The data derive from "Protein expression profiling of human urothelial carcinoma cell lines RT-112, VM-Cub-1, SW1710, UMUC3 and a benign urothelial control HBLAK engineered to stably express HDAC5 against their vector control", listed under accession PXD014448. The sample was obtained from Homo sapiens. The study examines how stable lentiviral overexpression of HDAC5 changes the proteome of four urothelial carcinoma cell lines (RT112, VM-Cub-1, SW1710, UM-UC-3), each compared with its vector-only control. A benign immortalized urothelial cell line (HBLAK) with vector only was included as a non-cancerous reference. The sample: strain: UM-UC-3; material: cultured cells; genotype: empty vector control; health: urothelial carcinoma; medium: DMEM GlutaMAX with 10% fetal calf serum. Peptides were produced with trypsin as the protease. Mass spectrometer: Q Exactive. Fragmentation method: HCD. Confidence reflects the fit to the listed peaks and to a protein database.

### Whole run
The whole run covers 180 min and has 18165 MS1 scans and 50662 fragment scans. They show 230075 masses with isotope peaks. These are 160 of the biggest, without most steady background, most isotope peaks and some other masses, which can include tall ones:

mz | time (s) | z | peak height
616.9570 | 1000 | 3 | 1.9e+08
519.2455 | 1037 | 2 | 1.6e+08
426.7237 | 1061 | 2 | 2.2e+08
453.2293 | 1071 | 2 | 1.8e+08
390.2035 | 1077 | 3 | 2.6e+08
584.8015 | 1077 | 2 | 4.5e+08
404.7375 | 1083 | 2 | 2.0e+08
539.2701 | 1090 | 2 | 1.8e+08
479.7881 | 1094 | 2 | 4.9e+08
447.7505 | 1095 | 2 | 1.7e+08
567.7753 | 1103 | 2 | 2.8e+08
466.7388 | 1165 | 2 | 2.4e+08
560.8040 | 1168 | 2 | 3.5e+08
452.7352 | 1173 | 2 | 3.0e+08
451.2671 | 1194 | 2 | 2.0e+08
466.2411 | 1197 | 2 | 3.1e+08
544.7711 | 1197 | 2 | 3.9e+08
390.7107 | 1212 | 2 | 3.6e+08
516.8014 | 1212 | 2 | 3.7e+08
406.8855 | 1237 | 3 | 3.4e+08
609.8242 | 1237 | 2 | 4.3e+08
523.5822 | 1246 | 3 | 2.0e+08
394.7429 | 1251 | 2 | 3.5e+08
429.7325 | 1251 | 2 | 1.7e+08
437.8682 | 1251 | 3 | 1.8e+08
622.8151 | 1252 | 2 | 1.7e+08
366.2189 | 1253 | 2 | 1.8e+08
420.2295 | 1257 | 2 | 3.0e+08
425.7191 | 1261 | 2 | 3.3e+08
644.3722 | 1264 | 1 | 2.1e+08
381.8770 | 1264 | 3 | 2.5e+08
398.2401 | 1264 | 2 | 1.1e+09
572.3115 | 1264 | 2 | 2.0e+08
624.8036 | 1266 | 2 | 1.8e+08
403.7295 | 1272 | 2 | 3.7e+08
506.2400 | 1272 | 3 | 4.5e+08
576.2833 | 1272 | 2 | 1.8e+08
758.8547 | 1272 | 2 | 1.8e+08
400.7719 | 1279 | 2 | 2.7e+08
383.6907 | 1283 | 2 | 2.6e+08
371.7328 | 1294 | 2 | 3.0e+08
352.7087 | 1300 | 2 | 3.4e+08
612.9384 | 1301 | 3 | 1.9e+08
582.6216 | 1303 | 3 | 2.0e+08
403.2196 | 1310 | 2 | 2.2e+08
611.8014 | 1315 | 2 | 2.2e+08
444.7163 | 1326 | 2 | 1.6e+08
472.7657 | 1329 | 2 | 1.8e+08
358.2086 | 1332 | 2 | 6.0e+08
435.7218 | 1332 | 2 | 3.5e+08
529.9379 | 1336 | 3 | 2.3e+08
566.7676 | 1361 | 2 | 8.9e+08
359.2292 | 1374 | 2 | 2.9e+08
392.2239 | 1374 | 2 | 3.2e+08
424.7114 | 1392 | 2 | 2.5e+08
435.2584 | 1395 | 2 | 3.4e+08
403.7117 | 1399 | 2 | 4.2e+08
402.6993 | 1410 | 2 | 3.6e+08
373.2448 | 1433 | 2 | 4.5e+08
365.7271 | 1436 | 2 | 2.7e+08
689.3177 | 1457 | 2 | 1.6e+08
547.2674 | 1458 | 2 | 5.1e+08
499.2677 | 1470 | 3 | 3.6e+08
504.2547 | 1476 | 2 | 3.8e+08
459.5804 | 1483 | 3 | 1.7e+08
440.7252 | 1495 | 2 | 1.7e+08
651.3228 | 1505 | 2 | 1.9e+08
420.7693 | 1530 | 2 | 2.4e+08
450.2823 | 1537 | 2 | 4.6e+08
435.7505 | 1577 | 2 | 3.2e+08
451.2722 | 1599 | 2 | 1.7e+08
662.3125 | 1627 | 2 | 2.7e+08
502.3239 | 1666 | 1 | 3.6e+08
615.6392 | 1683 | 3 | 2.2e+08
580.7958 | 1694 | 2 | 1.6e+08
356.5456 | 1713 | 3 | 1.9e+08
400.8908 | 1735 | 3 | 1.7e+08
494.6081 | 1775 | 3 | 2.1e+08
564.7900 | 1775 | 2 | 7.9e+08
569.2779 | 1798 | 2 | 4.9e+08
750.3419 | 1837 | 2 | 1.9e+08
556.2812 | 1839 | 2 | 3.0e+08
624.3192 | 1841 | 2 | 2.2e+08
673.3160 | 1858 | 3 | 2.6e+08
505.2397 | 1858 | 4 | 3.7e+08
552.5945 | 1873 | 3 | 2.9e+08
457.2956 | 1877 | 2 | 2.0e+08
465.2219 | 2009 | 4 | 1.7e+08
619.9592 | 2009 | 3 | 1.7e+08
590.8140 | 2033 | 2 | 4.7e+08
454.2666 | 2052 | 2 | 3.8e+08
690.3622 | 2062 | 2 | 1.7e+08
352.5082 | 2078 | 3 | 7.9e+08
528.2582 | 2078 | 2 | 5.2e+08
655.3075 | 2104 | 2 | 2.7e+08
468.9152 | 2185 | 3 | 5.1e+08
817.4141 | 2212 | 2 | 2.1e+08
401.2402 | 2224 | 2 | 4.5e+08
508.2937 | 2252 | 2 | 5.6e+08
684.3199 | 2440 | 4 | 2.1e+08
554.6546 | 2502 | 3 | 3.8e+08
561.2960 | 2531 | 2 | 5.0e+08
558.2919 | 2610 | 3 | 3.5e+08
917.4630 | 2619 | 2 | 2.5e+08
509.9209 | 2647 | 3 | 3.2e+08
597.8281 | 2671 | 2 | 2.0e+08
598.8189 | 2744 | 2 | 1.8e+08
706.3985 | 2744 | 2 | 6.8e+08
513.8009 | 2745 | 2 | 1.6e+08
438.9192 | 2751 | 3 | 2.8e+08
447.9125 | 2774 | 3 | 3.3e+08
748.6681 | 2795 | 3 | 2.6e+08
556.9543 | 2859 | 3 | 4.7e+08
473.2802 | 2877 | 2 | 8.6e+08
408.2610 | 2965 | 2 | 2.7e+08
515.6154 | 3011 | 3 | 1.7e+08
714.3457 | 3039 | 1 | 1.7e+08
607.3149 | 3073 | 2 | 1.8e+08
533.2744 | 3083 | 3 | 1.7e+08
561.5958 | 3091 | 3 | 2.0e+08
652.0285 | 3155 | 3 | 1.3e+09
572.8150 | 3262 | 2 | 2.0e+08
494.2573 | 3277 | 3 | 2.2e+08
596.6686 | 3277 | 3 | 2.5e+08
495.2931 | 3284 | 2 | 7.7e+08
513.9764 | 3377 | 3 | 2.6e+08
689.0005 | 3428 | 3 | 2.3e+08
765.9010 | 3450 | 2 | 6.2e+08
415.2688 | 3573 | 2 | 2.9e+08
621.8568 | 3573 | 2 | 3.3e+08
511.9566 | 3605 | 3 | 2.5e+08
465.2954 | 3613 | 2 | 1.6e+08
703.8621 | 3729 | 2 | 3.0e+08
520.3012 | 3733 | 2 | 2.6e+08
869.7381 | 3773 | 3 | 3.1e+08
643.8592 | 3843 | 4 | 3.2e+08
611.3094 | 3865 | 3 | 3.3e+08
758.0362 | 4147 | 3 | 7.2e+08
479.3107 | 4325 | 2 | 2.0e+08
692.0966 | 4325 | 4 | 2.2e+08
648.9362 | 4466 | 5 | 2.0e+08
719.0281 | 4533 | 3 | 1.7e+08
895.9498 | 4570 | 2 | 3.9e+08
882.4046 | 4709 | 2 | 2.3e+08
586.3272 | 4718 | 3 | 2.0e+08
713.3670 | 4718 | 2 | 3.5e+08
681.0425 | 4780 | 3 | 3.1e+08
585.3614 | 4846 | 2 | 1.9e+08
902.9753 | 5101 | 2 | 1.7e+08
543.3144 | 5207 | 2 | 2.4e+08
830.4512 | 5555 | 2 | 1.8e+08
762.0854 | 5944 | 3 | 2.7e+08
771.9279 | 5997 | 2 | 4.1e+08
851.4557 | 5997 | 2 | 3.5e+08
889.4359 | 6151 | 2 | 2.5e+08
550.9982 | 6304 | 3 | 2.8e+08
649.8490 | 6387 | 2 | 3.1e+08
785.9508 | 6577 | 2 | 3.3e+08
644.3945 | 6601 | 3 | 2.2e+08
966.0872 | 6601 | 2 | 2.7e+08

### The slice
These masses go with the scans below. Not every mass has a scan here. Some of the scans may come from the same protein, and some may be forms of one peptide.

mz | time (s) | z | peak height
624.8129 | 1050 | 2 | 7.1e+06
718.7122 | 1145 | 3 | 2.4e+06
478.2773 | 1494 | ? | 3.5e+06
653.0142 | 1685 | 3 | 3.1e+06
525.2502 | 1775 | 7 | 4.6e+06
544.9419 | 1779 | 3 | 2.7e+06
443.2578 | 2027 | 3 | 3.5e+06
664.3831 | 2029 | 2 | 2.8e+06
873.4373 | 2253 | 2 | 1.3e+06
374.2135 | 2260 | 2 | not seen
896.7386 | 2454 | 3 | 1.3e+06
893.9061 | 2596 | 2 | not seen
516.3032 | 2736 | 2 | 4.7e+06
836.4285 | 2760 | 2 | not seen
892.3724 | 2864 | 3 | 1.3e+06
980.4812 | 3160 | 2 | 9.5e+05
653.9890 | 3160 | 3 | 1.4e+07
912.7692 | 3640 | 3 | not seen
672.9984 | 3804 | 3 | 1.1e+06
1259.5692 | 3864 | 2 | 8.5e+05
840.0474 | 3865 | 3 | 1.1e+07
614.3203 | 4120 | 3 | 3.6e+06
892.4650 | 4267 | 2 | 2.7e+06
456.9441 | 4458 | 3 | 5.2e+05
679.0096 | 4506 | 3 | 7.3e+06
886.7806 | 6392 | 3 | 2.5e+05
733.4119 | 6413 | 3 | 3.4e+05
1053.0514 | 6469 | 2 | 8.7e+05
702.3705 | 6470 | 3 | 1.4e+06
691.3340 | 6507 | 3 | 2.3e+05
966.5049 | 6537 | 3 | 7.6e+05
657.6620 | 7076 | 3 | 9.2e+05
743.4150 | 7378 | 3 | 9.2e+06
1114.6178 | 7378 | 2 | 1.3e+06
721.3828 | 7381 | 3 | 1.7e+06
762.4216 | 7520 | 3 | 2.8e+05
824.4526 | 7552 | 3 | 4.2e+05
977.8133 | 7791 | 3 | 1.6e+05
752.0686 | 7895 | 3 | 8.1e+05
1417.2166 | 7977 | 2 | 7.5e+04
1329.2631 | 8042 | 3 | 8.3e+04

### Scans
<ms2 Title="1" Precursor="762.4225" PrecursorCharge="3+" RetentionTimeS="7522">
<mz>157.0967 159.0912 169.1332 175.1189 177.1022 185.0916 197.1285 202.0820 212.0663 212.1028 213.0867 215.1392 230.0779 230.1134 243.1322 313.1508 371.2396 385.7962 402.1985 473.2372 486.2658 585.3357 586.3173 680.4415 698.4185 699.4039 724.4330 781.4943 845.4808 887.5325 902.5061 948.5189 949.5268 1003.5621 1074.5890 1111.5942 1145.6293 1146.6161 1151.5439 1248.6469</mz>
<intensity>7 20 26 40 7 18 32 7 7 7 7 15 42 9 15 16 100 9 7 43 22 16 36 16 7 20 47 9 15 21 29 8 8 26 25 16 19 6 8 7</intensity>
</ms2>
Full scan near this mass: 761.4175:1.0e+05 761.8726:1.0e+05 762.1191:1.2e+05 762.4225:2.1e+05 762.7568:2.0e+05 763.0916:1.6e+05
Best candidate: (+57.02)-ATTAALLLEAQAATGFLVDPVR - more likely than not
Ion assignments:
169.1332 → internal-PV-CO
175.1189 → y1+
185.0916 → internal-DP-CO
197.1285 → internal-PV
212.1028 → b2-H2O+
213.0867 → internal-DP
215.1392 → internal-LE-CO
230.1134 → b2+
243.1322 → internal-LE
313.1508 → b3-H2O+
371.2396 → y3+
402.1985 → b4+
473.2372 → b5+
486.2658 → y4+
585.3357 → y5+
586.3173 → b6+
698.4185 → y6+
699.4039 → b7+
845.4808 → y7+
902.5061 → y8+
1003.5621 → y9+
1074.5890 → y10+
1145.6293 → y11+

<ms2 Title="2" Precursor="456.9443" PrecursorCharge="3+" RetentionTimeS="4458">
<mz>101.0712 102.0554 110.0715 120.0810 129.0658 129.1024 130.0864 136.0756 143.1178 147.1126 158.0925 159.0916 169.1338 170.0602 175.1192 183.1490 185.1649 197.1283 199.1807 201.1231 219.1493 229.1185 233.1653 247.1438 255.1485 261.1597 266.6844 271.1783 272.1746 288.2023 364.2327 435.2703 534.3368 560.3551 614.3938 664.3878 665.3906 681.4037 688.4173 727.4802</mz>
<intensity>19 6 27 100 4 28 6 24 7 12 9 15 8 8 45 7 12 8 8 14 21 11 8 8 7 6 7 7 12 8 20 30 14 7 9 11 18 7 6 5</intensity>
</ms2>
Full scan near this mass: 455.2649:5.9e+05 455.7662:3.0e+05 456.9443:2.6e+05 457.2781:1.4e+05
Best candidate: LIHPVQFVFLR - almost certain
Ion assignments:
101.0712 → imm(Q)
110.0715 → imm(H)
120.0810 → imm(F)
158.0925 → y1-NH3+
169.1338 → internal-PV-CO
175.1192 → y1+
197.1283 → internal-PV
199.1807 → a2+
219.1493 → internal-FV-CO
233.1653 → internal-FL-CO
247.1438 → internal-FV
261.1597 → internal-FL
271.1783 → y2-NH3+
288.2023 → y2+
364.2327 → b3+
435.2703 → y3+
534.3368 → y4+
560.3551 → b5+
664.3878 → y5-NH3+
681.4037 → y5+
688.4173 → b6+

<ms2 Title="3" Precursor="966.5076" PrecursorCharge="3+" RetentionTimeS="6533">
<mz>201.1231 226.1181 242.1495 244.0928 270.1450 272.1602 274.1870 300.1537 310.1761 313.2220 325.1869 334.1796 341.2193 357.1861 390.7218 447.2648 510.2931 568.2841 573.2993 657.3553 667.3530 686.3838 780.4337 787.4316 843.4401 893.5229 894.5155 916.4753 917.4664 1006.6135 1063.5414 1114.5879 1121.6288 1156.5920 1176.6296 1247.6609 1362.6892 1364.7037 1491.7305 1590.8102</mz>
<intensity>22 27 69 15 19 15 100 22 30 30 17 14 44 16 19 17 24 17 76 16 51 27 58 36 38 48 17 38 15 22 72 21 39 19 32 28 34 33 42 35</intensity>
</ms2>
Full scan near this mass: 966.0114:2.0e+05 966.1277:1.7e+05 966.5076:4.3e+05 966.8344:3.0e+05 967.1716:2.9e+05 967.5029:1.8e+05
Best candidate: RAEPNVLLLDAGDQYQGTIWFTVYK - highly likely
Ion assignments:
244.0928 → internal-DAG
272.1602 → internal-GTI
300.1537 → internal-LDA
310.1761 → y2+
334.1796 → b6++
357.1861 → b3+
390.7218 → b7++
447.2648 → b8++
510.2931 → y4+
568.2841 → b5+
657.3553 → y5+
667.3530 → b6+
780.4337 → b7+
843.4401 → y6+
893.5229 → b8+
1006.6135 → b9+
1114.5879 → y9+
1121.6288 → b10+
1156.5920 → y20-H2O++
1362.6892 → y24-NH3++
1364.7037 → b13+

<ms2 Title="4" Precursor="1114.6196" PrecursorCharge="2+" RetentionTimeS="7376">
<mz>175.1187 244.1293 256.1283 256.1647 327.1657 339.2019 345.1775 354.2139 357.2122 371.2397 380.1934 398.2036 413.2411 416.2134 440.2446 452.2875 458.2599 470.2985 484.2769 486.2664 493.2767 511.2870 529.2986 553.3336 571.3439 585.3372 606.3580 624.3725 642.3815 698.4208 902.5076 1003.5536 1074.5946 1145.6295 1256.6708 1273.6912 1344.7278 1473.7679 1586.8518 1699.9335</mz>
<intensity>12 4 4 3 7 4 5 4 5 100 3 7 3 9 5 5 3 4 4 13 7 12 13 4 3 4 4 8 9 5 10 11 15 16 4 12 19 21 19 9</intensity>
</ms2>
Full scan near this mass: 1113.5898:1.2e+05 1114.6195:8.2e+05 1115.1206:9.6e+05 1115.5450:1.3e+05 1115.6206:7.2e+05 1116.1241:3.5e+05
Best candidate: ATTAALLLEAQAATGFLVDPVR - almost certain
Ion assignments:
175.1187 → y1+
244.1293 → internal-TAA
256.1283 → b3-H2O+
256.1647 → internal-AAL
327.1657 → b4-H2O+
345.1775 → b4+
354.2139 → y3-NH3+
357.2122 → internal-TAAL
371.2397 → y3+
398.2036 → b5-H2O+
416.2134 → b5+
486.2664 → y4+
511.2870 → b6-H2O+
529.2986 → b6+
585.3372 → y5+
624.3725 → b7-H2O+
642.3815 → b7+
698.4208 → y6+
902.5076 → y8+
1003.5536 → y9+
1074.5946 → y10+
1145.6295 → y11+
1256.6708 → y12-NH3+
1273.6912 → y12+
1344.7278 → y13+
1473.7679 → y14+
1586.8518 → y15+
1699.9335 → y16+

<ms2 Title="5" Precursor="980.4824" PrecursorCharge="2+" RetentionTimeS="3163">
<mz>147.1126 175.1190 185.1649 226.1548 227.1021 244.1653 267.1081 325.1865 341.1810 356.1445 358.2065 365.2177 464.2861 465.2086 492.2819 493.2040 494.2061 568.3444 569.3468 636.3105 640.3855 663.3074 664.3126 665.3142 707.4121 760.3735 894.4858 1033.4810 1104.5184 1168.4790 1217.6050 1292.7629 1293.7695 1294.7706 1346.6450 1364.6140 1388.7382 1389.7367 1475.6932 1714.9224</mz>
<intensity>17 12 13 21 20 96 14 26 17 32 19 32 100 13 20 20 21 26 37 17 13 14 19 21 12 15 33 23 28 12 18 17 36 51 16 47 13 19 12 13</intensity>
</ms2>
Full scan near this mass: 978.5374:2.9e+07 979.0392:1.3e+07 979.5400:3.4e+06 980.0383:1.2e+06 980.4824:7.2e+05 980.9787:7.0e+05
Best candidate: LVGSQEELASWGHEYVR - highly likely
Ion assignments:
175.1190 → y1+
185.1649 → a2+
665.3142 → y11-NH3++
760.3735 → y6+
1033.4810 → y8+
1104.5184 → y9+
1217.6050 → y10+
1346.6450 → y11+
1475.6932 → y12+

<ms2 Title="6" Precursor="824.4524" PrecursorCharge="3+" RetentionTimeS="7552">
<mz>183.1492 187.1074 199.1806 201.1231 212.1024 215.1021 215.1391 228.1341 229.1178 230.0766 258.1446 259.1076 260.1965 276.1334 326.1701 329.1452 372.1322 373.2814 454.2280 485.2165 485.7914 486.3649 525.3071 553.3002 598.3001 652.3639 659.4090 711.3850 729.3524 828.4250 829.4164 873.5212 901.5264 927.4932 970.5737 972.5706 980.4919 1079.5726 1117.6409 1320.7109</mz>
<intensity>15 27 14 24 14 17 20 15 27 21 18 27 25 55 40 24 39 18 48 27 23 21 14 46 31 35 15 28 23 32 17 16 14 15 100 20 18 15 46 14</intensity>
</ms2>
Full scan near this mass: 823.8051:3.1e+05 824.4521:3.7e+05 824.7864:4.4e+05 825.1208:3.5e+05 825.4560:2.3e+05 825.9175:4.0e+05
Best candidate: FQPLDQVVVDNVFPNC(+57.02)ILLLK - almost certain
Ion assignments:
259.1076 → b2-NH3+
260.1965 → y2+
276.1334 → b2+
326.1701 → internal-PLD
329.1452 → internal-VDN
372.1322 → internal-PNC(+57.02)
373.2814 → y3+
454.2280 → internal-QPLD
485.2165 → internal-PNC(+57.02)I
485.7914 → y8++
486.3649 → y4+
553.3002 → internal-PLDQV
598.3001 → internal-PNC(+57.02)IL
652.3639 → internal-PLDQVV
711.3850 → internal-PNC(+57.02)ILL
729.3524 → b6+
828.4250 → b7+
873.5212 → y7+
927.4932 → b8+
970.5737 → y8+
1117.6409 → y9+

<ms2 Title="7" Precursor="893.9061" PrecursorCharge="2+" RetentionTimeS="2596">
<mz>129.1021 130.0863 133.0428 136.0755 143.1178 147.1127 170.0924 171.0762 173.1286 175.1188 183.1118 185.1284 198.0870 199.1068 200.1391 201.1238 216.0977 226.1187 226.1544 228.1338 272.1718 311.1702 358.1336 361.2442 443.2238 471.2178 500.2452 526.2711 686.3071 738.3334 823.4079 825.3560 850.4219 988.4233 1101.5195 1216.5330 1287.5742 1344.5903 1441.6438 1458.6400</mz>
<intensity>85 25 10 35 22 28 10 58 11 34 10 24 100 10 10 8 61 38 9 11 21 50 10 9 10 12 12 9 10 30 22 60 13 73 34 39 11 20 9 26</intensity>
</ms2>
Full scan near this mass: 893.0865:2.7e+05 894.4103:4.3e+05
Best candidate: (+57.02)-ASLNGADIYSGC(+57.02)C(+57.02)TLK - more likely than not
Ion assignments:
129.1021 → y1-H2O+
130.0863 → y1-NH3+
133.0428 → imm(C(cam))
136.0755 → imm(Y)
147.1127 → y1+
173.1286 → internal-SL-CO
183.1118 → internal-SL-H2O
198.0870 → b2-H2O+
200.1391 → internal-LN-CO
201.1238 → internal-SL
216.0977 → b2+
228.1338 → internal-LN
311.1702 → b3-H2O+
358.1336 → internal-NGAD
361.2442 → y3+
443.2238 → b4+
500.2452 → b5+
686.3071 → b7+
738.3334 → y6+
825.3560 → y7+
988.4233 → y8+
1216.5330 → y10+
1287.5742 → y11+
1344.5903 → y12+
1458.6400 → y13+

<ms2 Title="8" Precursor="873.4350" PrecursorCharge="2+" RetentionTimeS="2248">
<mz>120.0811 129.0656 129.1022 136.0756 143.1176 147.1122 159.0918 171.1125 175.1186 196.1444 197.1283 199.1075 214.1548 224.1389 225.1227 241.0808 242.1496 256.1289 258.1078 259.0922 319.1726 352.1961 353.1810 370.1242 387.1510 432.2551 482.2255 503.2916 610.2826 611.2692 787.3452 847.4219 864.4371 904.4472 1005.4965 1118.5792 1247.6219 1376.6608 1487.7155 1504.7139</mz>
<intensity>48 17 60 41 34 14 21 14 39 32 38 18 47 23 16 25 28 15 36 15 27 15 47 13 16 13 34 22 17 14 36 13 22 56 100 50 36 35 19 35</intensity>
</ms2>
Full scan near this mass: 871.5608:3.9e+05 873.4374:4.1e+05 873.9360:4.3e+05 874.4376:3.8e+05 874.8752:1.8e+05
Best candidate: QIQEEITGNTEALSGR - almost certain
Ion assignments:
175.1186 → y1+
214.1548 → a2+
224.1389 → b2-H2O+
225.1227 → b2-NH3+
241.0808 → internal-EE-H2O
242.1496 → b2+
258.1078 → internal-QE
259.0922 → internal-EE
319.1726 → y3+
352.1961 → b3-H2O+
353.1810 → b3-NH3+
387.1510 → internal-QEE
432.2551 → y4+
482.2255 → b4-NH3+
503.2916 → y5+
610.2826 → b5-H2O+
611.2692 → b5-NH3+
847.4219 → y8+
864.4371 → parent-H2O++
904.4472 → y9+
1005.4965 → y10+
1118.5792 → y11+
1247.6219 → y12+
1376.6608 → y13+
1504.7139 → y14+

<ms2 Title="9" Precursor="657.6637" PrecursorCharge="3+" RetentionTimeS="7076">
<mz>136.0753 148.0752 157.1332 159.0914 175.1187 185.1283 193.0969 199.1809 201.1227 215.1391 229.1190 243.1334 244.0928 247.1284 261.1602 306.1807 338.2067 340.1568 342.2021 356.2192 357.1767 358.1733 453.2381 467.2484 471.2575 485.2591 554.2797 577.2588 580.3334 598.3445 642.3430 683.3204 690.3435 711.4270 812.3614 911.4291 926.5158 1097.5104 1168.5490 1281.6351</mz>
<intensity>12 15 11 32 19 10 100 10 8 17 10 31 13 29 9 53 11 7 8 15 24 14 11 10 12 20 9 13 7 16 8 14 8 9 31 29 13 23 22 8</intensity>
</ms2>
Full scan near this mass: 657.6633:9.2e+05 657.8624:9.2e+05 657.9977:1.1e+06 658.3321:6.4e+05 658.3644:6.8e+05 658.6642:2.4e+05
Best candidate: (+57.02)-YLQDLLAWVEENQHR - more likely than not
Ion assignments:
136.0753 → imm(Y)
157.1332 → internal-LA-CO
159.0914 → imm(W)
175.1187 → y1+
185.1283 → internal-LA
193.0969 → a1+
201.1227 → internal-DL-CO
229.1190 → internal-DL
244.0928 → internal-QD
306.1807 → a2+
342.2021 → internal-DLL
357.1767 → internal-LQD
554.2797 → y4+
577.2588 → b4+
683.3204 → y5+
690.3435 → b5+
812.3614 → y6+
911.4291 → y7+
1097.5104 → y8+
1168.5490 → y9+
1281.6351 → y10+

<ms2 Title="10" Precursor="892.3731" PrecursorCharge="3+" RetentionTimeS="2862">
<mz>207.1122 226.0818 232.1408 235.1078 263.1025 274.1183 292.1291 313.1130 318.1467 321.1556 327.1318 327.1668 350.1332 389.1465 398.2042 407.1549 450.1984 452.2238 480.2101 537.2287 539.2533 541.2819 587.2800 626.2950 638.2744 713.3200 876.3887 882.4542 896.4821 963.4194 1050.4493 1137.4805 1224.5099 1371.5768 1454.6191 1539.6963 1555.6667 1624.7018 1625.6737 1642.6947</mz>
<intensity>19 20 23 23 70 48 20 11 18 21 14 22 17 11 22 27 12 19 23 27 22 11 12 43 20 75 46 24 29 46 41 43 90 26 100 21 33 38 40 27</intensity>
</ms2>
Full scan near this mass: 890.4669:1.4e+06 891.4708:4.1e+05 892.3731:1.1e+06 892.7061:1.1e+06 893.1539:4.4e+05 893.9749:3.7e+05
Best candidate: unidentified

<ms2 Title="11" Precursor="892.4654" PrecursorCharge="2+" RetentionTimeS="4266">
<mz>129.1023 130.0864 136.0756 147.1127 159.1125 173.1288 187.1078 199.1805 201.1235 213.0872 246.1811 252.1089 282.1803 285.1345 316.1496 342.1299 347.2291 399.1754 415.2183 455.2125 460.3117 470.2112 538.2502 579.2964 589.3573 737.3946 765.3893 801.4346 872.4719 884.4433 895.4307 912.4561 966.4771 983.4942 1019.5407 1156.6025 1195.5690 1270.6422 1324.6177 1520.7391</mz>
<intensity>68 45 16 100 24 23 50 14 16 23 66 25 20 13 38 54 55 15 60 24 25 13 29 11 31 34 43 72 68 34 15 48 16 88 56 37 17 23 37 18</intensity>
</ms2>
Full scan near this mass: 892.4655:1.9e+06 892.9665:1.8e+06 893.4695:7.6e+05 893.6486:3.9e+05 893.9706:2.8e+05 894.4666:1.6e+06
Best candidate: VSLDVNHFAPDELTVK - almost certain
Ion assignments:
129.1023 → y1-H2O+
130.0864 → y1-NH3+
147.1127 → y1+
159.1125 → a2+
173.1288 → internal-SL-CO
187.1078 → b2+
201.1235 → internal-SL
213.0872 → internal-PD
246.1811 → y2+
252.1089 → internal-NH
282.1803 → b3-H2O+
285.1345 → internal-HF
316.1496 → internal-SLD
342.1299 → internal-PDE
347.2291 → y3+
399.1754 → internal-NHF
415.2183 → b4+
455.2125 → internal-PDEL
460.3117 → y4+
470.2112 → internal-NHFA
589.3573 → y5+
737.3946 → a7+
765.3893 → b7+
801.4346 → y7+
872.4719 → y8+
895.4307 → b8-NH3+
912.4561 → b8+
983.4942 → b9+
1019.5407 → y9+
1156.6025 → y10+
1195.5690 → b11+
1270.6422 → y11+
1324.6177 → b12+
1520.7391 → b14-H2O+

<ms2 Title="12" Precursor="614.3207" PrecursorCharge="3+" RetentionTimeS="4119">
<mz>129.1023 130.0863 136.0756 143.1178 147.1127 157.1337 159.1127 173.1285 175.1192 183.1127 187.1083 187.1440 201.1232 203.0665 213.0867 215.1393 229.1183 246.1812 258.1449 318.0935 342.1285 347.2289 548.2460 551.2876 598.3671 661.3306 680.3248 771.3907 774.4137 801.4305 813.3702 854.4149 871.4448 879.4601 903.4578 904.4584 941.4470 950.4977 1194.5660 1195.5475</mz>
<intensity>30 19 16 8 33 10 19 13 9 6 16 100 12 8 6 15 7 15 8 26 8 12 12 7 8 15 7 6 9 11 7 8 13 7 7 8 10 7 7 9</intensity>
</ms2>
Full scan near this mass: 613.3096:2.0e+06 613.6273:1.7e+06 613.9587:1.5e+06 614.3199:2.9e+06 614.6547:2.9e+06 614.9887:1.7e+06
Best candidate: VSLDVNH(+57.02)FAPDELTVK - less likely
Ion assignments:
129.1023 → y1-H2O+
130.0863 → y1-NH3+
147.1127 → y1+
159.1127 → a2+
187.1083 → b2+
246.1812 → y2+
342.1285 → internal-PDE
347.2289 → y3+
771.3907 → y13++
801.4305 → y7+
871.4448 → y15++

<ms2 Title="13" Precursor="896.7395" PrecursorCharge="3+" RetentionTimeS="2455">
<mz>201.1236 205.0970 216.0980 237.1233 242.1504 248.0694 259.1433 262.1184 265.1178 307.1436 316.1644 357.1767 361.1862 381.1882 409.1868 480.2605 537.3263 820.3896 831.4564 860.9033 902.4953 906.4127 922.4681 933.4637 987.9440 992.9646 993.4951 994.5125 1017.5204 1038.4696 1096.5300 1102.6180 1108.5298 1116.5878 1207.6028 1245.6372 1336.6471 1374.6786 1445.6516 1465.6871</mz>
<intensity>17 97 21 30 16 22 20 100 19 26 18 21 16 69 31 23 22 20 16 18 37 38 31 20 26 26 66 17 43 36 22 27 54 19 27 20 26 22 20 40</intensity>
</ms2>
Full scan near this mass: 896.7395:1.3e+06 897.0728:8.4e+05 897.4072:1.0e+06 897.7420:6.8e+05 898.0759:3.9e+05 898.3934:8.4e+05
Best candidate: unassigned

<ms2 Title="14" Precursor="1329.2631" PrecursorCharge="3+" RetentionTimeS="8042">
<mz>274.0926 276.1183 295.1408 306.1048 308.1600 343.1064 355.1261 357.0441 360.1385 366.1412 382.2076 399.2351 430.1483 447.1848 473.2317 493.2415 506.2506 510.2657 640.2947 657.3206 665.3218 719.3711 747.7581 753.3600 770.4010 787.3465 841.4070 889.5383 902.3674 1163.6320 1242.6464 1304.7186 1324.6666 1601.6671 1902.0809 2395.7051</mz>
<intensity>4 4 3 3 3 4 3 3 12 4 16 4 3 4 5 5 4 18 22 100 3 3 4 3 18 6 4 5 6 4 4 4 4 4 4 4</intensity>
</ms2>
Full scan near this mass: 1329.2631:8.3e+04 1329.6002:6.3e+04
Best candidate: GGVDTDELDSNVDDWEEETIEFFVTEEIIPLGNQE selected as M+2 - about even; alternatively GGVDTDELDSN(+0.98)VDDWEEETIEFFVTEEIIPLGNQE selected as M+1 - less likely
Either deamidation, or the instrument picked a heavier isotope.
Ion assignments for the first candidate:
276.1183 → y2+
360.1385 → internal-EET
382.2076 → internal-PLGN
447.1848 → y4+
510.2657 → internal-PLGNQ
640.2947 → y6-NH3+
657.3206 → y6+
770.4010 → y7+
787.3465 → b8+
902.3674 → b9+
1324.6666 → y12-NH3+

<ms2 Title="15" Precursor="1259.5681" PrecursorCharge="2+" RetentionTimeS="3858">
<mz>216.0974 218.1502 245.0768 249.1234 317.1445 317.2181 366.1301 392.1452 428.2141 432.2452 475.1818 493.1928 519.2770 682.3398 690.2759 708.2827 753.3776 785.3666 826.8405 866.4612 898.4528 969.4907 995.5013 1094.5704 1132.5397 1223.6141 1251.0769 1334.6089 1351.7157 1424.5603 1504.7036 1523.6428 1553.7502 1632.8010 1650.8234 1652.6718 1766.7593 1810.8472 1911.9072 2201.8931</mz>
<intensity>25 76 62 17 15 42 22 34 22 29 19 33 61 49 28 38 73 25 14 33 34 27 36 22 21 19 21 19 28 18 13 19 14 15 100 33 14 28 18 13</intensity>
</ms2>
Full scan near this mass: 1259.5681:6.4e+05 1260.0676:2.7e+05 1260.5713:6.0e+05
Best candidate: DEFTNTC(+57.02)PSDKEVEIAYSDVAK - almost certain
Ion assignments:
216.0974 → internal-TN
218.1502 → y2+
245.0768 → b2+
249.1234 → internal-FT
317.1445 → internal-TNT
317.2181 → y3+
366.1301 → internal-YSD
392.1452 → b3+
428.2141 → internal-PSDK
432.2452 → y4+
475.1818 → b4-H2O+
493.1928 → b4+
519.2770 → y5+
682.3398 → y6+
690.2759 → b6-H2O+
708.2827 → b6+
753.3776 → y7+
826.8405 → b14++
866.4612 → y8+
995.5013 → y9+
1094.5704 → y10+
1223.6141 → y11+
1351.7157 → y12+
1424.5603 → b12+
1523.6428 → b13+
1632.8010 → y15-H2O+
1650.8234 → y15+
1652.6718 → b14+
1810.8472 → y16+
1911.9072 → y17+

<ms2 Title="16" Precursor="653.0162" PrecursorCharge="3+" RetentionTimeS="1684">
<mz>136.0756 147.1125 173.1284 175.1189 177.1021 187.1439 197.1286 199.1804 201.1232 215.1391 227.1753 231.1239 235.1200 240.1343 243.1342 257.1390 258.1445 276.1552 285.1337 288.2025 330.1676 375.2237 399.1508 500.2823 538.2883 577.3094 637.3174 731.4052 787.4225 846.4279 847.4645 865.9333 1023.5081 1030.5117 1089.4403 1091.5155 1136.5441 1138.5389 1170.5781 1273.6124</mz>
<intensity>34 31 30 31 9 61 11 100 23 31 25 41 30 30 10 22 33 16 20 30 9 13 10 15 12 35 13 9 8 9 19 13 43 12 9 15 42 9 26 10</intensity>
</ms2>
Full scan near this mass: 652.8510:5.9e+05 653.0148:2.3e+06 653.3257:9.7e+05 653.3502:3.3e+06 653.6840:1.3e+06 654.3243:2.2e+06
Best candidate: IITVEKHPDADSLYVEK - highly likely
Ion assignments:
136.0756 → imm(Y)
147.1125 → y1+
199.1804 → a2+
227.1753 → b2+
258.1445 → y2-H2O+
276.1552 → y2+
330.1676 → internal-TVE
375.2237 → y3+
399.1508 → internal-PDAD
538.2883 → y4+
865.9333 → y15++
1136.5441 → y10+
1273.6124 → y11+

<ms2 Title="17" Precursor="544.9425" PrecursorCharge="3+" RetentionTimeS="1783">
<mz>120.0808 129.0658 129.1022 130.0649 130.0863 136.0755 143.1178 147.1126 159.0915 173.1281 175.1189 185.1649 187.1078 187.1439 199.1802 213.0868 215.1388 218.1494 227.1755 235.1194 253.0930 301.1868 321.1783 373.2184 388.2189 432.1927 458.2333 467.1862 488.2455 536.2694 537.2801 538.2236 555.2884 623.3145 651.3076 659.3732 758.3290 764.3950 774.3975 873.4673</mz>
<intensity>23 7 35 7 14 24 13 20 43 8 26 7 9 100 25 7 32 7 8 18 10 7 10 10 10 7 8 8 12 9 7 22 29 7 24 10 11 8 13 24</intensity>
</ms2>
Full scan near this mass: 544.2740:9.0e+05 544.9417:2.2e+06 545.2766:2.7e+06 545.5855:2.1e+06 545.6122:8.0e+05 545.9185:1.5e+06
Best candidate: HDVDALLWQPHSSK - almost certain
Ion assignments:
129.1022 → y1-H2O+
130.0863 → y1-NH3+
147.1126 → y1+
159.0915 → imm(W)
253.0930 → b2+
321.1783 → y3+
458.2333 → y4+
467.1862 → b4+
537.2801 → y5-H2O+
538.2236 → b5+
555.2884 → y5+
623.3145 → a6+
651.3076 → b6+
764.3950 → b7+

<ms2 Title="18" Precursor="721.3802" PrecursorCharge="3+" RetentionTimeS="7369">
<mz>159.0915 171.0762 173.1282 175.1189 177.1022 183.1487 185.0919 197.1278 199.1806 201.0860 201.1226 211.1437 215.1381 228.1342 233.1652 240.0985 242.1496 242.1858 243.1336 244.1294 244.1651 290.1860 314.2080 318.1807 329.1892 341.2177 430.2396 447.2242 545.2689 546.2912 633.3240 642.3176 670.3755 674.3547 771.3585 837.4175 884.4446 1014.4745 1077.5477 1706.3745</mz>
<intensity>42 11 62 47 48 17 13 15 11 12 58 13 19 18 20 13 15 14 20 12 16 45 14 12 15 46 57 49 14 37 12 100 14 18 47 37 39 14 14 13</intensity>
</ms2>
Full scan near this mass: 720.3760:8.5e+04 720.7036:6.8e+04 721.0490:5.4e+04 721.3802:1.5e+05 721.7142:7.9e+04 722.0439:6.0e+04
Best candidate: (+57.02)-FLEVQYLTGGLIEPDTPGR - more likely than not
Ion assignments:
175.1189 → y1+
177.1022 → a1+
197.1278 → internal-LT-H2O
215.1381 → internal-LT
228.1342 → internal-VQ
243.1336 → internal-LE
290.1860 → a2+
318.1807 → b2+
329.1892 → y3+
341.2177 → internal-GGLI
430.2396 → y4+
447.2242 → b3+
545.2689 → y5+
546.2912 → b4+
642.3176 → y6+
674.3547 → b5+
771.3585 → y7+
837.4175 → b6+
884.4446 → y8+

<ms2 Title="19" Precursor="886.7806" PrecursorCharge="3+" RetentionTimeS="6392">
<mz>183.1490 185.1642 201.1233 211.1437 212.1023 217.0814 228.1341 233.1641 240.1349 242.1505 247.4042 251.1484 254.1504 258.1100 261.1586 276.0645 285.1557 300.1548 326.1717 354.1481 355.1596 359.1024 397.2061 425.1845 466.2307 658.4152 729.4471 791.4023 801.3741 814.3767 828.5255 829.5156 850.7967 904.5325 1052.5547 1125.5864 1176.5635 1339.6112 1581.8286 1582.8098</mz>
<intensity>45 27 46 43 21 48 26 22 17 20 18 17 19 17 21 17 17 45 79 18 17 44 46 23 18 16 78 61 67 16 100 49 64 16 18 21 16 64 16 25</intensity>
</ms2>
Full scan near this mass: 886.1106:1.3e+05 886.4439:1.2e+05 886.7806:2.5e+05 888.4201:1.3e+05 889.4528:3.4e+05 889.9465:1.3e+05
Best candidate: KLASGFGEDVDGYC(+57.02)DTIVAVAEVIK selected as M+2 - about even
Ion assignments:
242.1505 → internal-AVA
300.1548 → internal-VAE
658.4152 → y6+
729.4471 → y7+
828.5255 → y8+
1176.5635 → b12+
1339.6112 → b13+

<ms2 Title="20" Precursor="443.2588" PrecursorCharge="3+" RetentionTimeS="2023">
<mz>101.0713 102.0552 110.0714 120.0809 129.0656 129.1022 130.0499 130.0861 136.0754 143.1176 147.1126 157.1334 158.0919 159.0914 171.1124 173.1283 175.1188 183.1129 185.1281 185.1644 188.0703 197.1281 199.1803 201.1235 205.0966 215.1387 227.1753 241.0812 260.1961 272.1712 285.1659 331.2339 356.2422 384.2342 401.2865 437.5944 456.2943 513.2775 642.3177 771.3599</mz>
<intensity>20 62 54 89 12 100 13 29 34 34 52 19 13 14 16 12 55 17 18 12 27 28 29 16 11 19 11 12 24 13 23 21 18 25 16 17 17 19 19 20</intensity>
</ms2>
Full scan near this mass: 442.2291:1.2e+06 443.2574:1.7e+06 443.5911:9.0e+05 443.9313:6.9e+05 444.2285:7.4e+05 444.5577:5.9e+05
Best candidate: RQVEEEILALK - almost certain
Ion assignments:
101.0713 → imm(Q)
102.0552 → imm(E)
129.1022 → y1-H2O+
130.0861 → y1-NH3+
147.1126 → y1+
260.1961 → y2+
285.1659 → b2+
331.2339 → y3+
356.2422 → a3+
384.2342 → b3+
513.2775 → b4+
642.3177 → b5+
771.3599 → b6+

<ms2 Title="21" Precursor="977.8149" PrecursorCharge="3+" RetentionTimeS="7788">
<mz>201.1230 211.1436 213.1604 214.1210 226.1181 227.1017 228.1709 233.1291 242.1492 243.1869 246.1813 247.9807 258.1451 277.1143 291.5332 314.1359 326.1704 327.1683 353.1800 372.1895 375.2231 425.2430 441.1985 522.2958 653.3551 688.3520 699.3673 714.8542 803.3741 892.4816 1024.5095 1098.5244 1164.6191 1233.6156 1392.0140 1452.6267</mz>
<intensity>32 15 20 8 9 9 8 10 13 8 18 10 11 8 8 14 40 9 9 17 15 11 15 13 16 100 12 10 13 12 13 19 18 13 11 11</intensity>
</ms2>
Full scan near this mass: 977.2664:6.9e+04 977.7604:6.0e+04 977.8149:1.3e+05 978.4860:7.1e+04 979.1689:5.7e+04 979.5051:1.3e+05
Best candidate: LVNPC(+57.02)SGEGAIYLFNMC(+57.02)LQQLFEVK selected as M+1 - highly likely
Ion assignments:
213.1604 → b2+
228.1709 → y2-H2O+
246.1813 → y2+
375.2231 → y3+
522.2958 → y4+
1098.5244 → b11+
1164.6191 → y9+

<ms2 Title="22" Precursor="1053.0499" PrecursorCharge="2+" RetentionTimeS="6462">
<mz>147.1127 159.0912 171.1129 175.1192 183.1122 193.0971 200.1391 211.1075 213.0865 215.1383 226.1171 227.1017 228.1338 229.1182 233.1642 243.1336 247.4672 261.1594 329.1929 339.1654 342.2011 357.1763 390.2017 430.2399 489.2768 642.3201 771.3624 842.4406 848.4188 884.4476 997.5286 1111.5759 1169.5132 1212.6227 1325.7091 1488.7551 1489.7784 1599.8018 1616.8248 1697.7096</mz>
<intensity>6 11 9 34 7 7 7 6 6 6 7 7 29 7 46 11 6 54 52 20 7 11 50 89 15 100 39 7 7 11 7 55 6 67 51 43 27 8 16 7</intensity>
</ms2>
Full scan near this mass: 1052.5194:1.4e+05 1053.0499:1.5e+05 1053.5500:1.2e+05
Best candidate: FLEVQYLTGGLIEPDTPGR - almost certain
Ion assignments:
171.1129 → internal-GL
175.1192 → y1+
200.1391 → internal-VQ-CO
211.1075 → internal-EV-H2O
213.0865 → internal-PD
215.1383 → internal-LT
227.1017 → internal-EP
228.1338 → internal-VQ
229.1182 → internal-EV
233.1642 → a2+
243.1336 → internal-LE
261.1594 → b2+
329.1929 → y3+
339.1654 → internal-EVQ-H2O
342.2011 → internal-LEV
357.1763 → internal-EVQ
390.2017 → b3+
430.2399 → y4+
642.3201 → y6+
771.3624 → y7+
884.4476 → y8+
997.5286 → y9+
1111.5759 → y11+
1212.6227 → y12+
1325.7091 → y13+
1488.7551 → y14+
1599.8018 → y15-NH3+
1616.8248 → y15+

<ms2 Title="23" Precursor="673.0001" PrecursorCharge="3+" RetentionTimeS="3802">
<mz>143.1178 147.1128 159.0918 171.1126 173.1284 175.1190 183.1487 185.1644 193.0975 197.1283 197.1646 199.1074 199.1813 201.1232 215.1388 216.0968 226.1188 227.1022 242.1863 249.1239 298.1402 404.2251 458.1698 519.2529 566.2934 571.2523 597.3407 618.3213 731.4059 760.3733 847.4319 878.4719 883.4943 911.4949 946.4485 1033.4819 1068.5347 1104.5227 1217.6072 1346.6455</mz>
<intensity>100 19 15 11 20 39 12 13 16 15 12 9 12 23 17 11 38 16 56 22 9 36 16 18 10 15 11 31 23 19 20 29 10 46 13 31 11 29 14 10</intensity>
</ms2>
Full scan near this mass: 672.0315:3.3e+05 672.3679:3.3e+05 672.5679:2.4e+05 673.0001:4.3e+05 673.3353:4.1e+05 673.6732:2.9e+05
Against scan 5, this peptide measures about 57.03 Da heavier. Shared peaks include that scan's y1+, y6+, y8+, y9+, y10+ and y11+.
Best candidate: (+57.02)-LVGSQEELASWGHEYVR - highly likely
Ion assignments:
143.1178 → a1+
159.0918 → imm(W)
171.1126 → b1+
175.1190 → y1+
242.1863 → a2+
566.2934 → y4+
760.3733 → y6+
946.4485 → y7+
1033.4819 → y8+
1104.5227 → y9+
1217.6072 → y10+
1346.6455 → y11+

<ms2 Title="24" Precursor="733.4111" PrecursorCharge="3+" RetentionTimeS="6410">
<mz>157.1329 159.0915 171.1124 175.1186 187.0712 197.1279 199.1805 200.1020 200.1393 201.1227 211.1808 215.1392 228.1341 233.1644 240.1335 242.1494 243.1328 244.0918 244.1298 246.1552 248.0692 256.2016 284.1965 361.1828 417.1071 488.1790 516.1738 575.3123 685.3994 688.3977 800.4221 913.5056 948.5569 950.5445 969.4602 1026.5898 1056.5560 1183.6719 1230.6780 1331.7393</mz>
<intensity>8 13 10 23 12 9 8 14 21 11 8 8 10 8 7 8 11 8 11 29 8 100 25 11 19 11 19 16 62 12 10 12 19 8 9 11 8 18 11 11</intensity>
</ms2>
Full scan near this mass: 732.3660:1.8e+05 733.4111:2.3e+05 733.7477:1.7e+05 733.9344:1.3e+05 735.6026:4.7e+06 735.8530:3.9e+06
Best candidate: (+57.02)-LLLEAQAATGFLLDPVKGER - highly likely
Ion assignments:
171.1124 → b1+
175.1186 → y1+
187.0712 → internal-GE
197.1279 → internal-PV
200.1020 → internal-AQ
215.1392 → internal-LE-CO
243.1328 → internal-LE
244.1298 → internal-AAT
256.2016 → a2+
284.1965 → b2+
361.1828 → y3+
685.3994 → y6+
800.4221 → y7+
913.5056 → y8+
1026.5898 → y9+
1230.6780 → y11+
1331.7393 → y12+

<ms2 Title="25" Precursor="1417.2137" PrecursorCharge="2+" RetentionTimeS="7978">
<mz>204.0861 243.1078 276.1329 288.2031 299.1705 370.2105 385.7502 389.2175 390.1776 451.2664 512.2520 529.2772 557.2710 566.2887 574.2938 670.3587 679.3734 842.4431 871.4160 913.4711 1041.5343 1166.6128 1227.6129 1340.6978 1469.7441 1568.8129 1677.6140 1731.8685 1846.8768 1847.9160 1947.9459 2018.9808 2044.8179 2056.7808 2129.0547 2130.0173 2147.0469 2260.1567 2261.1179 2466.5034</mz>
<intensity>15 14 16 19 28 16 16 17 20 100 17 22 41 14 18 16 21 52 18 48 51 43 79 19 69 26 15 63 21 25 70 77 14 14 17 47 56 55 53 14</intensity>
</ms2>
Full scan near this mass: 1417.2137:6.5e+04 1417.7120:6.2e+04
Best candidate: ALNAGFIQATDYVEIWQAYLDYLR - almost certain
Ion assignments:
243.1078 → internal-NAG
276.1329 → internal-AGF
288.2031 → y2+
299.1705 → b3+
370.2105 → b4+
389.2175 → internal-FIQ
390.1776 → internal-NAGF
451.2664 → y3+
557.2710 → b6-NH3+
566.2887 → y4+
574.2938 → b6+
670.3587 → b7-NH3+
679.3734 → y5+
842.4431 → y6+
913.4711 → y7+
1041.5343 → y8+
1227.6129 → y9+
1340.6978 → y10+
1469.7441 → y11+
1568.8129 → y12+
1731.8685 → y13+
1846.8768 → y14+
1947.9459 → y15+
2018.9808 → y16+
2129.0547 → y17-H2O+
2130.0173 → y17-NH3+
2147.0469 → y17+
2260.1567 → y18+

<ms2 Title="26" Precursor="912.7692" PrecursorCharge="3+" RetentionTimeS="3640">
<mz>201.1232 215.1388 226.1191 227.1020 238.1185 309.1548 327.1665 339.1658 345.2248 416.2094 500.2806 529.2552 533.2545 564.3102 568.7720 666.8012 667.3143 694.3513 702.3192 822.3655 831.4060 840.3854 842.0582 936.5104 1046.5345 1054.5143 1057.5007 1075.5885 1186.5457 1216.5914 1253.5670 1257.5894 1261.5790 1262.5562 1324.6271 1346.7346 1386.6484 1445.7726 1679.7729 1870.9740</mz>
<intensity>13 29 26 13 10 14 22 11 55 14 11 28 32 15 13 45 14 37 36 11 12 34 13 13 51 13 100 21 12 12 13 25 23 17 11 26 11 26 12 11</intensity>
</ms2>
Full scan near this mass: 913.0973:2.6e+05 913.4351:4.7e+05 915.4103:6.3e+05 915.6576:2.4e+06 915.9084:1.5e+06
Best candidate: TLPN(+0.98)GRDALDGPAAEAEPEHSFDGLR - about even
Ion assignments:
215.1388 → b2+
226.1191 → internal-GPA
227.1020 → internal-EP
339.1658 → y6-NH3++
345.2248 → y3+
416.2094 → y7++
529.2552 → y9++
667.3143 → b14-NH3++
694.3513 → y6+
831.4060 → y7+
840.3854 → b17++
1054.5143 → b10+
1057.5007 → y9+
1186.5457 → y10+
1257.5894 → y11+
1261.5790 → y24++
1386.6484 → y12+
1679.7729 → b17+

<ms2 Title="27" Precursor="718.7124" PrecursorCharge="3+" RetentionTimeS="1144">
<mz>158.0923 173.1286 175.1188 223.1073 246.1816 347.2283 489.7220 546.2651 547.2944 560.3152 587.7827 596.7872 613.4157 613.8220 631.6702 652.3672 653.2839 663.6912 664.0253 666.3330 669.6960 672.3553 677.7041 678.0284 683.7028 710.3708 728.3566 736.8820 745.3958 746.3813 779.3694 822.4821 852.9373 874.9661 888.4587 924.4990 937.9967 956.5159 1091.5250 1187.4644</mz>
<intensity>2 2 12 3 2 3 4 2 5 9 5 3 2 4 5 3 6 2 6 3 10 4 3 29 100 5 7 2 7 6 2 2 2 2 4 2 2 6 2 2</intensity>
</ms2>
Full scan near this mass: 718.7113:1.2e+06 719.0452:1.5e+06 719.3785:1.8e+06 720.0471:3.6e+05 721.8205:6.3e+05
Best candidate: (+57.02)-RRQEQIQAMPLADSQAVR - less likely; alternatively RRQEQIQAM(+57.02)PLADSQAVR - less likely
Localization is not certain.
Ion assignments for the first candidate:
158.0923 → y1-NH3+
175.1188 → y1+
560.3152 → y5+
728.3566 → y7-H2O+
746.3813 → y7+
956.5159 → y9+

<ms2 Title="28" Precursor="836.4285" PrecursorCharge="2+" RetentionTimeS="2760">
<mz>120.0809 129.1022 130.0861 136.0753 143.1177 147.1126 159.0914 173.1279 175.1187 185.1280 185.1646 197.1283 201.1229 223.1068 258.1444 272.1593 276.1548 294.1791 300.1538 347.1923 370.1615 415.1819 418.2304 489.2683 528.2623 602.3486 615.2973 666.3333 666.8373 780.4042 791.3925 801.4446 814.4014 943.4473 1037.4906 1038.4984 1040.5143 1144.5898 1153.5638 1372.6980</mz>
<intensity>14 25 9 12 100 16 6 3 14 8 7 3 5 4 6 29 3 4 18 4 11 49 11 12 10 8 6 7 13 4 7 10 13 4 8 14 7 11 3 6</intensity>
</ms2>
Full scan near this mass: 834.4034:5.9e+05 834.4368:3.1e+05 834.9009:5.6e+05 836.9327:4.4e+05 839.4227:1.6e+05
Best candidate: (+57.02)-IEDLSQQAQLAAAEK - more likely than not
Ion assignments:
129.1022 → y1-H2O+
130.0861 → y1-NH3+
143.1177 → a1+
147.1126 → y1+
173.1279 → internal-LS-CO
185.1280 → internal-LA
201.1229 → internal-LS
258.1444 → y2-H2O+
272.1593 → a2+
276.1548 → y2+
300.1538 → b2+
347.1923 → y3+
415.1819 → b3+
418.2304 → y4+
489.2683 → y5+
528.2623 → b4+
602.3486 → y6+
615.2973 → b5+
801.4446 → y8+
1144.5898 → y11+
1372.6980 → y13+

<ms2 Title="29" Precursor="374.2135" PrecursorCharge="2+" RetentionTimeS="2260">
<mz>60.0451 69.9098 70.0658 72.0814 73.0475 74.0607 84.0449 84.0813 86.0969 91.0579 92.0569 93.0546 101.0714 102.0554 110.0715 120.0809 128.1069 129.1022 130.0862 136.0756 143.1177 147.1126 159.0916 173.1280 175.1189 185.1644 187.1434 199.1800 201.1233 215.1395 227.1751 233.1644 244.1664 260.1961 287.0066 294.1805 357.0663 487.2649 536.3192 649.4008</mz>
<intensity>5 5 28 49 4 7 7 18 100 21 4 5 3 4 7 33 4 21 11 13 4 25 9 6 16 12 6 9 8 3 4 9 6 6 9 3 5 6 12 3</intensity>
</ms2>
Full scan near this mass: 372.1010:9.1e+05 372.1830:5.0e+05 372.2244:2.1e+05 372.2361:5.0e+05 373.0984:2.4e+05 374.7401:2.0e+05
Best candidate: KVC(+57.02)VGGK - about even
Ion assignments:
72.0814 → imm(V)
84.0813 → imm(K-NH3)
129.1022 → y1-H2O+
130.0862 → y1-NH3+
147.1126 → y1+
487.2649 → b4+

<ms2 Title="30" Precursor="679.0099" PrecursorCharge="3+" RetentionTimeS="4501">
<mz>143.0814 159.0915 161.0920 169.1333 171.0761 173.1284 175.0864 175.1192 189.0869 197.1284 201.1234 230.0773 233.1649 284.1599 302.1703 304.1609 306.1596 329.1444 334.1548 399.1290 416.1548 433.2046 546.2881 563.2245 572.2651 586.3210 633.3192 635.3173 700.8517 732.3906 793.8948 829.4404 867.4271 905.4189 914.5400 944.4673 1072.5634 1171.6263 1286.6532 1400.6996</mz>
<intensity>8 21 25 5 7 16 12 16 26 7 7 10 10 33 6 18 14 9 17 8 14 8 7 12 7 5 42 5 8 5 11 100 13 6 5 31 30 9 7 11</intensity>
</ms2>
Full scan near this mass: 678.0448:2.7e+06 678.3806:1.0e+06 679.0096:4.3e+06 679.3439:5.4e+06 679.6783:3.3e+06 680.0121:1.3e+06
Best candidate: TSIFWNDVKDPVSIEER - almost certain
Ion assignments:
159.0915 → imm(W)
161.0920 → a2+
169.1333 → internal-PV-CO
171.0761 → b2-H2O+
173.1284 → internal-SI-CO
175.1192 → y1+
189.0869 → b2+
197.1284 → internal-PV
201.1234 → internal-SI
230.0773 → internal-ND
284.1599 → b3-H2O+
302.1703 → b3+
304.1609 → y2+
306.1596 → internal-FW-CO
329.1444 → internal-NDV
334.1548 → internal-FW
416.1548 → internal-WND
433.2046 → y3+
546.2881 → y4+
563.2245 → internal-FWND
586.3210 → y10++
633.3192 → y5+
635.3173 → b5+
700.8517 → y12++
732.3906 → y6+
793.8948 → y13++
829.4404 → y7+
867.4271 → y14++
944.4673 → y8+
1072.5634 → y9+
1171.6263 → y10+
1286.6532 → y11+
1400.6996 → y12+

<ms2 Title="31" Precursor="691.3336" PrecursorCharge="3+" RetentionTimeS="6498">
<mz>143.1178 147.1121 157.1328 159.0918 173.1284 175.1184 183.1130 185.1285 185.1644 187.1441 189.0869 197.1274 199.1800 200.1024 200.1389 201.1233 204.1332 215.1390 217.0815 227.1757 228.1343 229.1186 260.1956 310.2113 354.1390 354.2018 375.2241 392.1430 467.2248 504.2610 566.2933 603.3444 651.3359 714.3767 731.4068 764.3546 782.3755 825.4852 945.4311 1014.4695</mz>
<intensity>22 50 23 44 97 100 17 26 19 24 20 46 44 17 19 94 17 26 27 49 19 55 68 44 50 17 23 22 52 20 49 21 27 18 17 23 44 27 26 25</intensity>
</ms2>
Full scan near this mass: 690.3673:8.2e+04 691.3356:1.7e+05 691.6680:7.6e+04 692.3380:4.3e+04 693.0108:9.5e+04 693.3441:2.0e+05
Best candidate: SEHIVSEYIDTFFEDLK - almost certain
Ion assignments:
147.1121 → y1+
189.0869 → a2+
217.0815 → b2+
260.1956 → y2+
354.1390 → b3+
375.2241 → y3+
392.1430 → internal-FED
467.2248 → b4+
504.2610 → y4+
566.2933 → b5+
651.3359 → y5+
764.3546 → b7-H2O+
782.3755 → b7+
945.4311 → b8+
1014.4695 → y8+

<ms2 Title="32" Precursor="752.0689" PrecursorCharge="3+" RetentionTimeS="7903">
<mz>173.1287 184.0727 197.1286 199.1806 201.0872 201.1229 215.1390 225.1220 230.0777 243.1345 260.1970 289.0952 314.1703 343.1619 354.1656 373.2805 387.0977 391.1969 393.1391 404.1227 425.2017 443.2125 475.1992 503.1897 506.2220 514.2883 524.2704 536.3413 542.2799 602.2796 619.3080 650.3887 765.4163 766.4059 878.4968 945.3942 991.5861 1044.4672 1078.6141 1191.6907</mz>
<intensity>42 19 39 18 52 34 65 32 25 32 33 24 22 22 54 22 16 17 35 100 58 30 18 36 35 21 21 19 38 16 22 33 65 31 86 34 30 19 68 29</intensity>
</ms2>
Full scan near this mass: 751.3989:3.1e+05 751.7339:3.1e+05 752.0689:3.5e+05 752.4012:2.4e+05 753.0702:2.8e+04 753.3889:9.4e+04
Best candidate: none found

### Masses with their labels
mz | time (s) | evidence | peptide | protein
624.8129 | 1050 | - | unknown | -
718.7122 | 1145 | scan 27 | (+57.02)-RRQEQIQAMPLADSQAVR (only a guess) | PLEC, if the peptide is right
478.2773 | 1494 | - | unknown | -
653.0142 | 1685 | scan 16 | IITVEKHPDADSLYVEK | YARS1
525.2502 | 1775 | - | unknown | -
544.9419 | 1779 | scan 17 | HDVDALLWQPHSSK | NUDCD1
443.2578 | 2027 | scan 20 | RQVEEEILALK | PLEC
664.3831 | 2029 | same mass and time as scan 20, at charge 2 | RQVEEEILALK | PLEC
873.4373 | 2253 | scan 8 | QIQEEITGNTEALSGR | PARVA
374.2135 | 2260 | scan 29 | KVC(+57.02)VGGK (uncertain) | -
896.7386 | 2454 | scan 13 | unknown | -
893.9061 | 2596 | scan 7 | (+57.02)-ASLNGADIYSGC(+57.02)C(+57.02)TLK (uncertain) | HNRNPL, if the peptide is right
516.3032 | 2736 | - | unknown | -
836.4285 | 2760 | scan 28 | (+57.02)-IEDLSQQAQLAAAEK (uncertain) | NACA, if the peptide is right
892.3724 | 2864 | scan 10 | unknown | -
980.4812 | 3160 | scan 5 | LVGSQEELASWGHEYVR | PSMD2
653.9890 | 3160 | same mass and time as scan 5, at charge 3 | LVGSQEELASWGHEYVR | PSMD2
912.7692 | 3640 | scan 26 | TLPN(+0.98)GRDALDGPAAEAEPEHSFDGLR (only a guess) | PLEC, if the peptide is right
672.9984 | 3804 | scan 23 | (+57.02)-LVGSQEELASWGHEYVR | PSMD2
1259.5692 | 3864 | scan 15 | DEFTNTC(+57.02)PSDKEVEIAYSDVAK | CLIC4
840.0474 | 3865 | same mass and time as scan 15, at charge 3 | DEFTNTC(+57.02)PSDKEVEIAYSDVAK | CLIC4
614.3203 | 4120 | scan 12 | VSLDVNH(+57.02)FAPDELTVK (only a guess) | HSPB1, if the peptide is right
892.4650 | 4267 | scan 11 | VSLDVNHFAPDELTVK | HSPB1
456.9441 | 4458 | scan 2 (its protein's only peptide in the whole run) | LIHPVQFVFLR | ALG11 (rests on one peptide)
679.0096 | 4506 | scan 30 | TSIFWNDVKDPVSIEER | EIF3B
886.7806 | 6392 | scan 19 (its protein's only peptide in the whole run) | KLASGFGEDVDGYC(+57.02)DTIVAVAEVIK selected as M+2 (uncertain) | EXOC3, if the peptide is right (rests on one peptide)
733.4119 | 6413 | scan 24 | (+57.02)-LLLEAQAATGFLLDPVKGER | PLEC
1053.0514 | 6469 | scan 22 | FLEVQYLTGGLIEPDTPGR | PLEC
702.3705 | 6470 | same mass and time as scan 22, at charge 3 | FLEVQYLTGGLIEPDTPGR | PLEC
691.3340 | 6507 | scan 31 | SEHIVSEYIDTFFEDLK | TRIO
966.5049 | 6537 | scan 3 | RAEPNVLLLDAGDQYQGTIWFTVYK | NT5E
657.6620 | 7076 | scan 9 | (+57.02)-YLQDLLAWVEENQHR (uncertain) | PLEC, if the peptide is right
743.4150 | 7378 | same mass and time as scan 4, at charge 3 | ATTAALLLEAQAATGFLVDPVR | PLEC
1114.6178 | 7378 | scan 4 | ATTAALLLEAQAATGFLVDPVR | PLEC
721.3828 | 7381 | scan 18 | (+57.02)-FLEVQYLTGGLIEPDTPGR (uncertain) | PLEC, if the peptide is right
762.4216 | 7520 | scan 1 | (+57.02)-ATTAALLLEAQAATGFLVDPVR (uncertain) | PLEC, if the peptide is right
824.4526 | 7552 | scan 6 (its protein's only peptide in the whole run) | FQPLDQVVVDNVFPNC(+57.02)ILLLK | RNASEH2B (rests on one peptide)
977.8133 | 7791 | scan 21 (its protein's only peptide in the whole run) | LVNPC(+57.02)SGEGAIYLFNMC(+57.02)LQQLFEVK selected as M+1 | RNASEH2B (rests on one peptide)
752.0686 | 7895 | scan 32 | unknown | -
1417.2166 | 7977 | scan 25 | ALNAGFIQATDYVEIWQAYLDYLR | SART3
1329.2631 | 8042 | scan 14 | GGVDTDELDSNVDDWEEETIEFFVTEEIIPLGNQE selected as M+2 (uncertain) | EIF3B, if the peptide is right

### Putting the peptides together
- Scans 4, 20, 22 and 24: 4 peptides of Plectin (PLEC, Q15149). These scans cover residues 2058-2068, 3519-3540, 3859-3878 and 4524-4542 of its 4684 residues. Scans 1, 9, 18, 26 and 27 may belong here too.
- Scans 6 and 21: 2 peptides of Ribonuclease H2 subunit B (RNASEH2B, Q5TBB1). These scans cover residues 40-64 and 110-130 of its 312 residues.